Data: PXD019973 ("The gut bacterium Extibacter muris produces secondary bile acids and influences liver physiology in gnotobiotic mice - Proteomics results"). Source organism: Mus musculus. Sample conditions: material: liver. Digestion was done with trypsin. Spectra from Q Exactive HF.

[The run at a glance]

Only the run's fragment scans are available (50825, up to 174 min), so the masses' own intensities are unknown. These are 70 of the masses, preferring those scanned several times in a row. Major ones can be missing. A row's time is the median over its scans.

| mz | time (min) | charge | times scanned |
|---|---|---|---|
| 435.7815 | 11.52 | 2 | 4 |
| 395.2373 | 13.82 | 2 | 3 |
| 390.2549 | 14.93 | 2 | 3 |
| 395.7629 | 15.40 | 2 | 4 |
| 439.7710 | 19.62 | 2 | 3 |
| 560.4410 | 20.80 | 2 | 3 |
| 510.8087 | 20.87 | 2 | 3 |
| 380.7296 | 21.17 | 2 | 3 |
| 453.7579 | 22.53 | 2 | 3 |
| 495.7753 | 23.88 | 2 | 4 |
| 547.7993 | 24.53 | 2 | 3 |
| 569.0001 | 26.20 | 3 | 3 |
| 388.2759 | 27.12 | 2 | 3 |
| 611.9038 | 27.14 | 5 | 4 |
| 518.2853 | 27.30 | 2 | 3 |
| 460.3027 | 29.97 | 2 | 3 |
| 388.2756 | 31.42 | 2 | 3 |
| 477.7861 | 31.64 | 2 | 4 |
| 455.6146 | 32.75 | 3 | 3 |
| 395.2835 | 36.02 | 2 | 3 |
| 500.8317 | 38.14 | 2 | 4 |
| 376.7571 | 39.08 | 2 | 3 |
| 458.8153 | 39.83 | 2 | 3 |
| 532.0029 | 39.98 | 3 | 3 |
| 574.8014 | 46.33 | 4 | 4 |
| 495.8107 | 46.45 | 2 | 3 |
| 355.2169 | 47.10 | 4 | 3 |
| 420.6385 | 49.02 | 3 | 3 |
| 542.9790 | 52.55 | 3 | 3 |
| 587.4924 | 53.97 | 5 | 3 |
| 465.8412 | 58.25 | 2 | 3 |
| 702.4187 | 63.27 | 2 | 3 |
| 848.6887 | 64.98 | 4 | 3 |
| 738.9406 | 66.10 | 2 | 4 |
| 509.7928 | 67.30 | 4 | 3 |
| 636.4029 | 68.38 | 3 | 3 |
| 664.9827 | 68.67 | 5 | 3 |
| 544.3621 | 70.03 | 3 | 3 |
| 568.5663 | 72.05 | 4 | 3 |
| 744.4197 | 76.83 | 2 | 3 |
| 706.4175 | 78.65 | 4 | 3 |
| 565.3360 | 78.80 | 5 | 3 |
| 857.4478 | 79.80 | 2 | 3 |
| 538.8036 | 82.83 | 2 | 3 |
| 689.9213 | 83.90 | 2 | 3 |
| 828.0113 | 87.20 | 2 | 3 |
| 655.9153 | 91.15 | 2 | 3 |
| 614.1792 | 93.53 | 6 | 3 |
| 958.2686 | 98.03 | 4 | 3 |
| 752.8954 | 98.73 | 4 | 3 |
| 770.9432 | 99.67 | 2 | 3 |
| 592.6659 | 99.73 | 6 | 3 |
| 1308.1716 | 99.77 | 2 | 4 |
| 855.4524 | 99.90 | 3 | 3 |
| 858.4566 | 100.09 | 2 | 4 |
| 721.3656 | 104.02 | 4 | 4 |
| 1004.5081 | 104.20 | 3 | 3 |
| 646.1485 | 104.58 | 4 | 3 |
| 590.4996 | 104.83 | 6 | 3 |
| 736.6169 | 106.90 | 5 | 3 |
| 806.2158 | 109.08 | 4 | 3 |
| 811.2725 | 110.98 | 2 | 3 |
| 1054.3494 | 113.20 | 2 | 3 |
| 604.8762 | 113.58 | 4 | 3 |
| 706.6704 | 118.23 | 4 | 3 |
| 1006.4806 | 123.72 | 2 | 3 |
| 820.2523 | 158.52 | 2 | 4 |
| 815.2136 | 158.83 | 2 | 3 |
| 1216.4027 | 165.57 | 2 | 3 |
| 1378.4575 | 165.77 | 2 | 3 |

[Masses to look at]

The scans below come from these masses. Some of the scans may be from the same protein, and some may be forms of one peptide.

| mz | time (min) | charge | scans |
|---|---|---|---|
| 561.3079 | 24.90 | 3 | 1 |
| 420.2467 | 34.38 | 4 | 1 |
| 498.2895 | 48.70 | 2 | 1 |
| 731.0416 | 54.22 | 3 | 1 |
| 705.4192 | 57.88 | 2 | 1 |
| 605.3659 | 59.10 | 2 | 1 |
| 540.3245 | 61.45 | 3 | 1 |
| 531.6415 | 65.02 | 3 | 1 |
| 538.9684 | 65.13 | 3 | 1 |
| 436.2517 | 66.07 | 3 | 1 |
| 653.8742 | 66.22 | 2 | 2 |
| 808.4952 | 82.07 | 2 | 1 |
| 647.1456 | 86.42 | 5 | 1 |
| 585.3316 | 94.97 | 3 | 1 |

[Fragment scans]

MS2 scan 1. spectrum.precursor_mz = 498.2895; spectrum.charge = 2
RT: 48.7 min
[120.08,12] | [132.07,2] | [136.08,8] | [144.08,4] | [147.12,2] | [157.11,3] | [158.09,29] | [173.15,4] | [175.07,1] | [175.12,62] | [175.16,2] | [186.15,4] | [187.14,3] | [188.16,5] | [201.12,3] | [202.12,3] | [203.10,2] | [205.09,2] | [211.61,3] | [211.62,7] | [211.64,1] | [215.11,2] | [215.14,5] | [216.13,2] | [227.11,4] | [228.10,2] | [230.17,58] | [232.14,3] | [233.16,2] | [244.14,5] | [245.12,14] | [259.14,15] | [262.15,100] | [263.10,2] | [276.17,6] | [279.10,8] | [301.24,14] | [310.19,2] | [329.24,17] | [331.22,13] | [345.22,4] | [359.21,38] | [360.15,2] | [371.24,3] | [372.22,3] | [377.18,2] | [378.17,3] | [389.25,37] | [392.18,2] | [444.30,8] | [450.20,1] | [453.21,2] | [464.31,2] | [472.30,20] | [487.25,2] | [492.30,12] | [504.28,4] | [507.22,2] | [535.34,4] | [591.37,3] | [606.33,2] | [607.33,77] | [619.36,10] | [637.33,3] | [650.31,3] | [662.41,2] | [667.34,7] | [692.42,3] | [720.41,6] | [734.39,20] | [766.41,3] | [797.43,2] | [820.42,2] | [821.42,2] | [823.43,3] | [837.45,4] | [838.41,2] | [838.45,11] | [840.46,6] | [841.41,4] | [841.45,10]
Possible peptides: no reliable match

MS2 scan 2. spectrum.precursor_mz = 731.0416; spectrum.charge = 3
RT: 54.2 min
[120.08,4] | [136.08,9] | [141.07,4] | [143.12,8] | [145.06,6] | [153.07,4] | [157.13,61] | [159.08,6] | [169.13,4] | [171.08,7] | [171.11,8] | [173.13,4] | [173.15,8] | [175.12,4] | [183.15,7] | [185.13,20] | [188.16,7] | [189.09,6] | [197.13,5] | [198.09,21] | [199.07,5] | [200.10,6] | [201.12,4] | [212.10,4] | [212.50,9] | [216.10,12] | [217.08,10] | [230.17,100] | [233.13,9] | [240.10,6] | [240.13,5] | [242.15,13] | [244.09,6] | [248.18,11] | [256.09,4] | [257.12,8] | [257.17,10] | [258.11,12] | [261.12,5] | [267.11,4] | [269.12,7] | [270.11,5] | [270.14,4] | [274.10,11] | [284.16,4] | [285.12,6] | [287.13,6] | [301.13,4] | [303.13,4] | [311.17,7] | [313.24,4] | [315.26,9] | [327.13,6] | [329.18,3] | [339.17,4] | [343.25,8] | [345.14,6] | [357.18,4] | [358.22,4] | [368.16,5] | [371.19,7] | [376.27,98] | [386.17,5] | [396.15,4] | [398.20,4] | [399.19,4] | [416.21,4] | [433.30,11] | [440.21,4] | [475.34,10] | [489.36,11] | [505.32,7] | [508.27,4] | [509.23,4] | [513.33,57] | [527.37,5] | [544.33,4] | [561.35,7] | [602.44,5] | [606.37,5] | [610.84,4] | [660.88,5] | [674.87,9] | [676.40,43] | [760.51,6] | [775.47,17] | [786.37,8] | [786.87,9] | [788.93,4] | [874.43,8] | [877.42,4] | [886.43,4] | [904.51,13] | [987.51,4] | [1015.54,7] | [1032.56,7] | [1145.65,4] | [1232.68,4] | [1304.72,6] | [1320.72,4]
Possible peptides:
#1 AIGSASEGAQSSLQEVYHK[+229.1629] | 95%
Protein: Proteasome subunit alpha type-5 (Psma5, Q9Z2U1)
Fragment matches:
136.08,immonium Y
157.13,a2
185.13,b2
198.09,int GSA-H2O
216.10,int GSA
230.17,intact tag
240.10,int EGA-H2O
242.15,b3
256.09,int SEG-H2O
257.12,int GAQ
257.17,y2++
258.11,int EGA
269.12,int AQS-H2O
274.10,int SEG
285.12,int QSS-H2O
287.13,int AQS
303.13,int QSS
311.17,b4-H2O
329.18,b4
339.17,int QEV-H2O
345.14,int ASEG
357.18,int QEV
371.19,int LQE
376.27,y1
386.17,int EGAQ
416.21,int QSSL
508.27,y6-NH3++
513.33,y2
676.40,y3
775.47,y4
904.51,y5
1015.54,y6-NH3
1032.56,y6
1145.65,y7
1232.68,y8

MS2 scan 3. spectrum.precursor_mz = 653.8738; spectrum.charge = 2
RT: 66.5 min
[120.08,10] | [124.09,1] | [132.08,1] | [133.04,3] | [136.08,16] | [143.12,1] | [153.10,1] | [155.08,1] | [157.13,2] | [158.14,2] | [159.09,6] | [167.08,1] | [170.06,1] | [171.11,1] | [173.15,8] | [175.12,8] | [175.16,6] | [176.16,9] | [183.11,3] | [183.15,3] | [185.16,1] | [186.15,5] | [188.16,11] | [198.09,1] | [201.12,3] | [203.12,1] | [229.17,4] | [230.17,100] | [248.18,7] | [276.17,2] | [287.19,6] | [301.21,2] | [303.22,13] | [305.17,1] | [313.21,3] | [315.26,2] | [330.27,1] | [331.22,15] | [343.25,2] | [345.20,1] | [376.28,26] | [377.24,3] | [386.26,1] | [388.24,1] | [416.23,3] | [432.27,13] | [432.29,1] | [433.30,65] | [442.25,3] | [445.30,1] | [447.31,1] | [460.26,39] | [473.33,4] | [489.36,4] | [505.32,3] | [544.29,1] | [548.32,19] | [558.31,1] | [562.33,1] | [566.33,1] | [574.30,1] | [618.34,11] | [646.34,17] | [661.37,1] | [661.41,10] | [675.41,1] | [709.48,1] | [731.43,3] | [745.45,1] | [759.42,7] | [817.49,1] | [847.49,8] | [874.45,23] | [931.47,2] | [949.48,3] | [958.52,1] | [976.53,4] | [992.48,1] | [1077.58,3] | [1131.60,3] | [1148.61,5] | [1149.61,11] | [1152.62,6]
Possible peptides:
#1 [+229.1629]-TEWLDGK[+229.1629] | 99%
Protein: Peptidyl-prolyl cis-trans isomerase A (Ppia, P17742)
Fragment matches:
159.09,immonium W
230.17,intact tag
303.22,a1
331.22,b1
376.28,y1
432.27,a2
433.30,y2
442.25,b2-H2O
460.26,b2
548.32,y3
618.34,a3
646.34,b3
661.41,y4
731.43,a4
759.42,b4
847.49,y5
874.45,b5
931.47,b6
958.52,y6-H2O
976.53,y6

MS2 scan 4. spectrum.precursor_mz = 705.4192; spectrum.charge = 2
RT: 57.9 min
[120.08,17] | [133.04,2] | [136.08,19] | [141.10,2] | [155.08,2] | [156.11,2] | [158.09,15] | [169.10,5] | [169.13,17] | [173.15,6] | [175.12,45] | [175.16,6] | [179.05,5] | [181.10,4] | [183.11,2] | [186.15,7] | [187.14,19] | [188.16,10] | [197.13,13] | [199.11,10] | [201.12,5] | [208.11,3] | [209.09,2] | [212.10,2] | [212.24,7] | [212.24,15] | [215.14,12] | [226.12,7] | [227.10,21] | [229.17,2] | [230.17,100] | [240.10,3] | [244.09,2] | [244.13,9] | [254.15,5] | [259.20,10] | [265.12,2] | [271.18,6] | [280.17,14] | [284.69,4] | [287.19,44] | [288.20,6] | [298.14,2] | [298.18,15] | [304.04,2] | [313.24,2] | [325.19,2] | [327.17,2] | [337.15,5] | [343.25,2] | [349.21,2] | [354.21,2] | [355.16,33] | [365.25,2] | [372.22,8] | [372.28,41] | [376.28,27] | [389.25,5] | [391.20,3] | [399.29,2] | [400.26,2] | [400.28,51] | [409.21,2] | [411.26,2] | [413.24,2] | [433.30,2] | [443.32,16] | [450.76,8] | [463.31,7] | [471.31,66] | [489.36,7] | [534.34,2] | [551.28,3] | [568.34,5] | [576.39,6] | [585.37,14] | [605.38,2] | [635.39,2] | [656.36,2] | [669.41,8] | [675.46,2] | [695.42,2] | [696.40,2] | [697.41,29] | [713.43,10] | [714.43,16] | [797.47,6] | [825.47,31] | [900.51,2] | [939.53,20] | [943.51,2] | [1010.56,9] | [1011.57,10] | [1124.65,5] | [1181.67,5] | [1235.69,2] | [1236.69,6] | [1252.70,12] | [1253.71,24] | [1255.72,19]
Possible peptides:
#1 [+229.1629]-GLAPEQPVTLR | 99%
Protein: Acyl-coenzyme A thioesterase 1 (Acot1, O55137) (or a close relative)
Fragment matches:
141.10,int AP-CO
158.09,y1-NH3
169.10,int AP
169.13,int PV-CO
175.12,y1
183.11,int VT-H2O
187.14,int TL-CO
197.13,int PV
199.11,int PE-CO
201.12,int VT
209.09,int PE-H2O
215.14,int TL
226.12,int QP
227.10,int PE
230.17,intact tag
259.20,a1
271.18,y2-NH3
280.17,int PVT-H2O
287.19,b1
288.20,y2
298.14,int APE
298.18,int PVT
325.19,int QPV
337.15,int PEQ-H2O
355.16,int PEQ
372.22,y3-NH3
372.28,a2
389.25,y3
400.28,b2
411.26,int PVTL
443.32,a3
471.31,b3
551.28,int PEQPV
568.34,y5-NH3
585.37,y5
669.41,a5
695.42,y6-H2O
697.41,b5
713.43,y6
797.47,a6
825.47,b6
939.53,y8
1010.56,y9
1011.57,y9 isotope

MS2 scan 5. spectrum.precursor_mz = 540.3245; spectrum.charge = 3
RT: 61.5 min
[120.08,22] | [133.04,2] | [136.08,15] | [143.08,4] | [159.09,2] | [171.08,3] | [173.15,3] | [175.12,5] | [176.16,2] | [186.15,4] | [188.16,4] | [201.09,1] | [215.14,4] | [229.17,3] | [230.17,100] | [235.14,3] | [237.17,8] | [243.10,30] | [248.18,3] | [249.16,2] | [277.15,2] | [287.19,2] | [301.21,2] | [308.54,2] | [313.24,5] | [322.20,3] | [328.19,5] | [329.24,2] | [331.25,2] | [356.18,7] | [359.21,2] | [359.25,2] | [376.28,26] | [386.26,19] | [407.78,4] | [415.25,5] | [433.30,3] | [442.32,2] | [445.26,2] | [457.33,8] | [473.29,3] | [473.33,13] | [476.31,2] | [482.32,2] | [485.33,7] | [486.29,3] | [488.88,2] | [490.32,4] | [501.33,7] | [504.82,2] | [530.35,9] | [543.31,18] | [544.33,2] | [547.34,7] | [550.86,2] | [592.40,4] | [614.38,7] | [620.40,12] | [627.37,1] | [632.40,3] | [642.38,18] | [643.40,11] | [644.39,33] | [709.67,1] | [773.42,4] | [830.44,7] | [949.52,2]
Possible peptides:
#1 [+42.0106]-AELYVK[+229.1629]PGNK[+229.1629] | 99%
Protein: Steroid receptor RNA activator 1 (Sra1, Q80VJ2)
Fragment matches:
136.08,immonium Y
230.17,intact tag
243.10,b2
328.19,a3
356.18,b3
359.25,y1-NH3
376.28,y1
473.29,y2-NH3
490.32,y2
501.33,y5++
547.34,y3
550.86,y6++
620.40,int YVK[+229.1629]
627.37,y4-NH3
632.40,y7++
644.39,y4

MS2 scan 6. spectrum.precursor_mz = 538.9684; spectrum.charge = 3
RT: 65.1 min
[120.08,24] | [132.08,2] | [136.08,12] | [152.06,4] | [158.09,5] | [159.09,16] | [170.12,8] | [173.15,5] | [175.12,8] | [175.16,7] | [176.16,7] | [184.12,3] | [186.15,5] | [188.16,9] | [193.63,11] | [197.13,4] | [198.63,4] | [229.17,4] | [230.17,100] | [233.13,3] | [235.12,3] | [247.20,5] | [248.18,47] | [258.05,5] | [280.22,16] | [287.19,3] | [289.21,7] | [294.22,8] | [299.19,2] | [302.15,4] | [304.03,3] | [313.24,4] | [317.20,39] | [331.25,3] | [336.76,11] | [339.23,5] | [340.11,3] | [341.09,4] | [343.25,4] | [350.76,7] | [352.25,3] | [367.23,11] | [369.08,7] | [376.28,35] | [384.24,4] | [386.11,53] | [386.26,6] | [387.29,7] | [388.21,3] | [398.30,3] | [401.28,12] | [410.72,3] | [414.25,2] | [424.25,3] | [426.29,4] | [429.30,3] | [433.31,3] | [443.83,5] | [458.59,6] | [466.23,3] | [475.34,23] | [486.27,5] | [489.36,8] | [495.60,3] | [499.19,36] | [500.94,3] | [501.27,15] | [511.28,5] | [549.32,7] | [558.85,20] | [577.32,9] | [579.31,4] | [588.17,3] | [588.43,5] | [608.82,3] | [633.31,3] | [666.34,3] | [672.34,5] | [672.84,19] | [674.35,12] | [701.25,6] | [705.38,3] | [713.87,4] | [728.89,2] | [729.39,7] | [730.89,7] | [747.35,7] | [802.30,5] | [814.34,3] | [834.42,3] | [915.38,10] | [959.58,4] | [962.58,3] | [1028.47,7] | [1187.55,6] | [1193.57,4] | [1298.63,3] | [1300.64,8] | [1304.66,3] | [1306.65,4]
Possible peptides: no peptide assigned

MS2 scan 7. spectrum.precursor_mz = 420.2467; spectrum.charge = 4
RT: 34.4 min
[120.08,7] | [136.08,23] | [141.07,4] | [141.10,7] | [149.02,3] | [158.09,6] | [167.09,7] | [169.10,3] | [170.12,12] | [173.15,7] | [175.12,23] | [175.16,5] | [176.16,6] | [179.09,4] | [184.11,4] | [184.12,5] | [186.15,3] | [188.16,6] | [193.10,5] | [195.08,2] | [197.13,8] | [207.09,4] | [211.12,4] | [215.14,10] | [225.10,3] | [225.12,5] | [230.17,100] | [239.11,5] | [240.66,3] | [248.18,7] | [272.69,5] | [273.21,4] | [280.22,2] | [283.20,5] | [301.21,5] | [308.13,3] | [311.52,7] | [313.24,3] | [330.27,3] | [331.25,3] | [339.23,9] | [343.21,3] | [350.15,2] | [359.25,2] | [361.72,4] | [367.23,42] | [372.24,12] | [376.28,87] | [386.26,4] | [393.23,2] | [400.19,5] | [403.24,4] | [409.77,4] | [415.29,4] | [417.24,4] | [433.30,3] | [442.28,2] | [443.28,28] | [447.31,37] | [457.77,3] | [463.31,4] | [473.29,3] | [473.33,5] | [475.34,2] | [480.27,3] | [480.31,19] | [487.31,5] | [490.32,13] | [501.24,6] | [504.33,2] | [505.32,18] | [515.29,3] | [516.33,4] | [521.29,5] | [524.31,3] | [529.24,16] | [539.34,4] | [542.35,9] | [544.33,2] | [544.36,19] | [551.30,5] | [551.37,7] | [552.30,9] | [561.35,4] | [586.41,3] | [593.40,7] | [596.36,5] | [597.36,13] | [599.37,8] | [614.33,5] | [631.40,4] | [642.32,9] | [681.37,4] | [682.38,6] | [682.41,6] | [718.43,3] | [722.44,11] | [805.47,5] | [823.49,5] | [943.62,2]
Possible peptides:
#1 [+229.1629]-HLLETHSSPAK[+229.1629] | 99%
Protein: Aftiphilin (Aftph, Q80WT5)
Fragment matches:
184.12,b1++
230.17,intact tag
240.66,b2++
272.69,y3++
339.23,a1
359.25,y1-NH3
361.72,b4++
367.23,b1
376.28,y1
403.24,b5-H2O++
447.31,y2
480.31,b2
515.29,b7-H2O++
544.36,y3
593.40,b3
631.40,y4
718.43,y5
722.44,b4
805.47,b5-H2O
823.49,b5

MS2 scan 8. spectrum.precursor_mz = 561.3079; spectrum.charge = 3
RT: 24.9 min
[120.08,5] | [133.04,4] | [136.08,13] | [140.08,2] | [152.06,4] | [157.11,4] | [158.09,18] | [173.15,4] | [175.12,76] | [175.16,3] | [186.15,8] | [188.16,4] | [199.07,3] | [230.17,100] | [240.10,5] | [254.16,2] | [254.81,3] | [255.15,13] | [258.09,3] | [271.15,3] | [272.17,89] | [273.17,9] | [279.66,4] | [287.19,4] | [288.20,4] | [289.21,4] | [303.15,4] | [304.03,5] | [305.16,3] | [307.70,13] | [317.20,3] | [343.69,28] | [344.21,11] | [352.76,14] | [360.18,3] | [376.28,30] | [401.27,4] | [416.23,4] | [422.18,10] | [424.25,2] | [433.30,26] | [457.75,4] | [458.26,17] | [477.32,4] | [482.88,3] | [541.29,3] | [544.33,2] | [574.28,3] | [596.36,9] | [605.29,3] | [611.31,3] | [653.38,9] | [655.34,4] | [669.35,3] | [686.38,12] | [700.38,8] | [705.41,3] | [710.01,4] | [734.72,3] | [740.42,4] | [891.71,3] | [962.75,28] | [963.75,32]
Possible peptides: no reliable match

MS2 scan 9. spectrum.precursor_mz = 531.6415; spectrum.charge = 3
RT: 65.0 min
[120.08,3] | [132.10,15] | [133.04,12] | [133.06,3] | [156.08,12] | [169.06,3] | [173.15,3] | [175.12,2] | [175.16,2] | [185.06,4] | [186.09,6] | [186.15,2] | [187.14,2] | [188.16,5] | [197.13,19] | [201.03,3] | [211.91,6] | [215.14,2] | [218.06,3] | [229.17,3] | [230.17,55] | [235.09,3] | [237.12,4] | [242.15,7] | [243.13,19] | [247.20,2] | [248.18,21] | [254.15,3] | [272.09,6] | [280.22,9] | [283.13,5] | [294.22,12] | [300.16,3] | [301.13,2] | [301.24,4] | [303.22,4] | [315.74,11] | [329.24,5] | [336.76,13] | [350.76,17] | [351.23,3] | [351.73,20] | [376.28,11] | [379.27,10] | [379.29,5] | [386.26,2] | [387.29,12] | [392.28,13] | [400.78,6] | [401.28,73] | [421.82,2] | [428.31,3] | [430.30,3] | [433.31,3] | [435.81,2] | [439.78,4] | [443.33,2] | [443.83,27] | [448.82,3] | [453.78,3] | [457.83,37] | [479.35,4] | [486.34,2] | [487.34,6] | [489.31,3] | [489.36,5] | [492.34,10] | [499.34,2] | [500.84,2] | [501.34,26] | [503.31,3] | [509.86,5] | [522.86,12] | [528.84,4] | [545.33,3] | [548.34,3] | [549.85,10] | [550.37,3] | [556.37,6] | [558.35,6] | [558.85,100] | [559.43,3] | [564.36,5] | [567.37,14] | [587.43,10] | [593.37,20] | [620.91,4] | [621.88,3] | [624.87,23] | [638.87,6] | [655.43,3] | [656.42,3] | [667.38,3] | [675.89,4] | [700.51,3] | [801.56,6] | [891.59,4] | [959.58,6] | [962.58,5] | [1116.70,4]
Possible peptides:
#1 [+229.1629]-K[+229.1629]ITISDC[+57.0215]GQL | 99%
Protein: Peptidyl-prolyl cis-trans isomerase A (Ppia, P17742)
Fragment matches:
132.10,y1
133.04,immonium C(cam)
186.09,int GQ
187.14,int IT-CO
197.13,int IT-H2O
215.14,int IT
218.06,int C[+57.0215]G
230.17,intact tag
242.15,y2-H2O
243.13,y2-NH3
294.22,b1++
300.16,y3-NH3
350.76,b2++
392.28,b3-H2O++
401.28,b3++
448.82,b4-H2O++
457.83,b4++
492.34,b5-H2O++
501.34,b5++
549.85,b6-H2O++
558.85,b6++
559.43,a1
587.43,b1
638.87,b7++
667.38,b8++
700.51,b2
801.56,b3
1116.70,b6

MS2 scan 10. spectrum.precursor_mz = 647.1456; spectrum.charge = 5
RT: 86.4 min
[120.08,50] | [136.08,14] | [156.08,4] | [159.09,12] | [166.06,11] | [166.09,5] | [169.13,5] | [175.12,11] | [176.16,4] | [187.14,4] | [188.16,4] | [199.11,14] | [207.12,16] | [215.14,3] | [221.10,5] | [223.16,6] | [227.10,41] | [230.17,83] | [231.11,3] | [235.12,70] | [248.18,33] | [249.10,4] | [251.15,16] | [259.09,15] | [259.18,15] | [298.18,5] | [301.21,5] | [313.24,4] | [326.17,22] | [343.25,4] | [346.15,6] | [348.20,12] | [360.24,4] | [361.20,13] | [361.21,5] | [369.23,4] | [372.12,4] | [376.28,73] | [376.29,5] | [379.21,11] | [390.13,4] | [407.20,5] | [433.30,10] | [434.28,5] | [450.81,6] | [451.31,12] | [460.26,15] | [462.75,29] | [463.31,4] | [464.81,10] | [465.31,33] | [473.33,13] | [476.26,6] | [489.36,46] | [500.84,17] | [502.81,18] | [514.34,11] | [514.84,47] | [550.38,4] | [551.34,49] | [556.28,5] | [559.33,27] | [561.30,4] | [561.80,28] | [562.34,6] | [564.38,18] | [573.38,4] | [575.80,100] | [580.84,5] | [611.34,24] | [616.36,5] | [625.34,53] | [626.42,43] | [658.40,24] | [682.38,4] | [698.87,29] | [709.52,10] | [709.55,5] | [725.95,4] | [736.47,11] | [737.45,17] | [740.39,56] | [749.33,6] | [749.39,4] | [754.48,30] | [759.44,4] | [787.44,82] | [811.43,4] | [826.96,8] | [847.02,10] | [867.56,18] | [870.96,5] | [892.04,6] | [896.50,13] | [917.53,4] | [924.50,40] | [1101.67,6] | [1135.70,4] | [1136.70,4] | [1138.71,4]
Possible peptides:
#1 [+229.1629]-TEVVEHPEVFTIEEMMPHIQHLK[+229.1629] | 99%
Protein: Prolyl-tRNA synthetase associated domain-containing protein 1 (Prorsd1, Q9D820)
Fragment matches:
120.08,immonium F
187.14,int TI-CO
199.11,int PE-CO
207.12,int HP-CO
215.14,int TI
223.16,int HI-CO
227.10,int PE
230.17,intact tag
235.12,int HP
251.15,int HI
259.09,int EE
326.17,int PEV
348.20,int PHI
369.23,y4-NH3++
372.12,int EEM-H2O
376.28,y1
379.21,int HIQ
390.13,int EEM
434.28,y5++
460.26,b2
462.75,b6++
476.26,int PHIQ
489.36,y2
502.81,y6++
551.34,y7++
559.33,b3
575.80,b8++
625.34,b9++
626.42,y3
658.40,b4
682.38,y9++
698.87,b10++
736.47,y4-H2O
737.45,y4-NH3
740.39,b11-H2O++
749.39,b11++
754.48,y4
759.44,a5
787.44,b5
811.43,y11++
867.56,y5
896.50,a6
924.50,b6
1101.67,y7

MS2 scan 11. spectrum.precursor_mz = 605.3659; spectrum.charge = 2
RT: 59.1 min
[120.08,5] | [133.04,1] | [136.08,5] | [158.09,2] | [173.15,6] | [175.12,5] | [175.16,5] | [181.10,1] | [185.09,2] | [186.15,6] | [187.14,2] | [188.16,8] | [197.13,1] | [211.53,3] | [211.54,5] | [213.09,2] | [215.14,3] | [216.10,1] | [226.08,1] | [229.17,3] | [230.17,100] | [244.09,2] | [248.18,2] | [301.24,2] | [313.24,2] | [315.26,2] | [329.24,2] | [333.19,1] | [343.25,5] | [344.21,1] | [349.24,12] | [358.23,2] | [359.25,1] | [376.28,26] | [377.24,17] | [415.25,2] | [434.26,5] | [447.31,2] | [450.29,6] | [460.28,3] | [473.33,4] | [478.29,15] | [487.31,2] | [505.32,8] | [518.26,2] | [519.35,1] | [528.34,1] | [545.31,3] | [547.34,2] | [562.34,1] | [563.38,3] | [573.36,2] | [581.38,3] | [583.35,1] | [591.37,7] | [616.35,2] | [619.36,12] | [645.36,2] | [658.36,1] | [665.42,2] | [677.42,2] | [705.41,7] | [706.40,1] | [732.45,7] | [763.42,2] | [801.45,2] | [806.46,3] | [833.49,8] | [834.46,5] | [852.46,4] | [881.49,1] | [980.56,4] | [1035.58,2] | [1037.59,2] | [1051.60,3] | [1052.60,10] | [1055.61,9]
Possible peptides:
#1 [+229.1629]-VTDAFAK[+229.1629] | 90%
Protein: Aftiphilin (Aftph, Q80WT5)
Fragment matches:
120.08,immonium F
230.17,intact tag
301.24,a1
329.24,b1
359.25,y1-NH3
376.28,y1
447.31,y2
545.31,b3
616.35,b4
665.42,y4
763.42,b5
806.46,a6
834.46,b6
881.49,y6

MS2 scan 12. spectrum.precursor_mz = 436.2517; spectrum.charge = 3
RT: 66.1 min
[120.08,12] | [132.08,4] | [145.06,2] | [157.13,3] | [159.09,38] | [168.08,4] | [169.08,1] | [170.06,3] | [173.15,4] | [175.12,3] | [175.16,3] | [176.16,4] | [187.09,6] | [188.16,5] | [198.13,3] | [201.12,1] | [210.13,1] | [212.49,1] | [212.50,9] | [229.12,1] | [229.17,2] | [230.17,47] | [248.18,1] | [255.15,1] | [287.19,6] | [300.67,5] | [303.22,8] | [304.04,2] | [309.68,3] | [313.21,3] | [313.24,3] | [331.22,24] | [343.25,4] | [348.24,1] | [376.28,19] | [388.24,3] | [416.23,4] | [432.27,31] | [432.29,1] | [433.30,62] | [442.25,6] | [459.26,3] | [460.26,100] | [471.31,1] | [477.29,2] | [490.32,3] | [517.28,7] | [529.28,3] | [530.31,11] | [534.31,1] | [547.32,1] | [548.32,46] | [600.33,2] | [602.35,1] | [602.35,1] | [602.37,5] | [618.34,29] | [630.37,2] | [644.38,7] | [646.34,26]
The same neutral mass as scan 3, at another charge and at about the same time. Shared peaks include that scan's b1, b2, b3, y1, y2 and y3.
Possible peptides:
#1 [+229.1629]-TEWLDGK[+229.1629] | 99%
Protein: Peptidyl-prolyl cis-trans isomerase A (Ppia, P17742)
Fragment matches:
159.09,immonium W
201.12,int LD-CO
229.12,int LD
230.17,intact tag
303.22,a1
331.22,b1
376.28,y1
432.27,a2
433.30,y2
442.25,b2-H2O
460.26,b2
530.31,y3-H2O
548.32,y3
618.34,a3
644.38,y4-NH3
646.34,b3

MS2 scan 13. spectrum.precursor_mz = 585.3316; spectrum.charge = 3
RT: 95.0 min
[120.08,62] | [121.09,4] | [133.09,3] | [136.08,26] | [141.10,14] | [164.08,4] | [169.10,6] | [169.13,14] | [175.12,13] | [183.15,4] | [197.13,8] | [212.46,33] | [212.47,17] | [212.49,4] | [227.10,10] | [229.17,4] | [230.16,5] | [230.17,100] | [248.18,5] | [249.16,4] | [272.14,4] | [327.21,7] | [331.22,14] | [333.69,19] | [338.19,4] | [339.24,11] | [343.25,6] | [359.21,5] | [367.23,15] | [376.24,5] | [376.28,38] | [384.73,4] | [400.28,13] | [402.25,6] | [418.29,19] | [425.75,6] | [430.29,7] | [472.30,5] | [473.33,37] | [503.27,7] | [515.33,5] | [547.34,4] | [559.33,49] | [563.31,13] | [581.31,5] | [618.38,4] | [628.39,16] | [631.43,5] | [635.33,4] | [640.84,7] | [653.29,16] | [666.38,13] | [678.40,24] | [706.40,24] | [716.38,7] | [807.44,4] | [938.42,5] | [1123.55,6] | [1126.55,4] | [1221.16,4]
Possible peptides:
#1 [+229.1629]-TVEFLQEYIINR | 90%
Protein: A-kinase anchor protein 8 (Akap8, Q9DBR0)
Fragment matches:
120.08,immonium F
136.08,immonium Y
175.12,y1
230.17,intact tag
272.14,y2-NH3
331.22,b1
402.25,y3
430.29,b2
515.33,y4
559.33,b3
678.40,y5
706.40,b4
807.44,y6

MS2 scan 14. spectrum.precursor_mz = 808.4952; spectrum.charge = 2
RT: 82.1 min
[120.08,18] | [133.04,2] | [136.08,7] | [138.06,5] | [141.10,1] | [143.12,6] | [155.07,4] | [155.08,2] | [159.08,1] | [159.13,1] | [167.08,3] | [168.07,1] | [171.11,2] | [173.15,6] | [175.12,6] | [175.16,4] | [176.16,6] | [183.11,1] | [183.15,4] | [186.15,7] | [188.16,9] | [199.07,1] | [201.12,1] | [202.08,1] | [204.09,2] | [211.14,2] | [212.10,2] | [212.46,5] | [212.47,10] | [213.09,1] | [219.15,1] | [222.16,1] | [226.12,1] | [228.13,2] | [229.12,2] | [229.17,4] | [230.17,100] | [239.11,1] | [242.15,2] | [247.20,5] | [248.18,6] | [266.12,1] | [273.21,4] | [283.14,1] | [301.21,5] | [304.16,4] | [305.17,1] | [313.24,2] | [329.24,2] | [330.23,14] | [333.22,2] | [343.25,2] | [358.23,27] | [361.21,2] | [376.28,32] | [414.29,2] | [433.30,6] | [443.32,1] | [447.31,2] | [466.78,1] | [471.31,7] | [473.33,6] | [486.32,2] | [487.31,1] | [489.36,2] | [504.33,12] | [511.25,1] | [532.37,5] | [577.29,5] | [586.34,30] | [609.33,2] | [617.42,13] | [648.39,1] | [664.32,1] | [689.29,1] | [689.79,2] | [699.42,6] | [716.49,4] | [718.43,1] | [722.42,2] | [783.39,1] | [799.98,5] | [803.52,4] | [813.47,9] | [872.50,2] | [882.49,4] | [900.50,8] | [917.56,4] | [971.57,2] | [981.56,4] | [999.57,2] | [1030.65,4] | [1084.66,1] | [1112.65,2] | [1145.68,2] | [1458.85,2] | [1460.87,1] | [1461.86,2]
Possible peptides:
#1 [+229.1629]-QIDLNSVLQK[+229.1629] | 99%
Protein: Ribonuclease T2-B (Rnaset2b, C0HKG6)
Fragment matches:
230.17,intact tag
330.23,a1
358.23,b1
376.28,y1
443.32,a2
471.31,b2
486.32,y2-H2O
487.31,y2-NH3
504.33,y2
586.34,b3
617.42,y3
699.42,b4
716.49,y4
799.98,p-NH3++
803.52,y5
813.47,b5
872.50,a6
882.49,b6-H2O
900.50,b6
917.56,y6
971.57,a7
981.56,b7-H2O
999.57,b7
1030.65,y7
1084.66,a8
1112.65,b8
1145.68,y8

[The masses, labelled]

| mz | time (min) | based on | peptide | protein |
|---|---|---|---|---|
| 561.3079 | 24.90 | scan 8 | unknown | - |
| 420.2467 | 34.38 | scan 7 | [+229.1629]-HLLETHSSPAK[+229.1629] | Aftph |
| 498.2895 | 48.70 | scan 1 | unknown | - |
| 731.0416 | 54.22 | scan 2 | AIGSASEGAQSSLQEVYHK[+229.1629] | Psma5 |
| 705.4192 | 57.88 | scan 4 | [+229.1629]-GLAPEQPVTLR | Acot1 (or a close relative) |
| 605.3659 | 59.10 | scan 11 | [+229.1629]-VTDAFAK[+229.1629] | Aftph |
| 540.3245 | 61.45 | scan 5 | [+42.0106]-AELYVK[+229.1629]PGNK[+229.1629] | Sra1 |
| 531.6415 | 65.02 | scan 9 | [+229.1629]-K[+229.1629]ITISDC[+57.0215]GQL | Ppia |
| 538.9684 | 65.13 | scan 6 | unknown | - |
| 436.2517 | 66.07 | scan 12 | [+229.1629]-TEWLDGK[+229.1629] | Ppia |
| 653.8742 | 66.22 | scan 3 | [+229.1629]-TEWLDGK[+229.1629] | Ppia |
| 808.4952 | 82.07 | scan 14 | [+229.1629]-QIDLNSVLQK[+229.1629] | Rnaset2b |
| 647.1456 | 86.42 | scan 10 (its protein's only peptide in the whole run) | [+229.1629]-TEVVEHPEVFTIEEMMPHIQHLK[+229.1629] | Prorsd1 (rests on one peptide) |
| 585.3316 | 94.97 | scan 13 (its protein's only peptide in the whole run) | [+229.1629]-TVEFLQEYIINR | Akap8 (rests on one peptide) |

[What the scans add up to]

- Scans 3, 9 and 12: 2 peptides of Peptidyl-prolyl cis-trans isomerase A (Ppia, P17742). These scans cover residues 119-125 and 155-164 of its 164 residues.
- Scans 7 and 11: 2 peptides of Aftiphilin (Aftph, Q80WT5). These scans cover residues 673-683 and 864-870 of its 931 residues.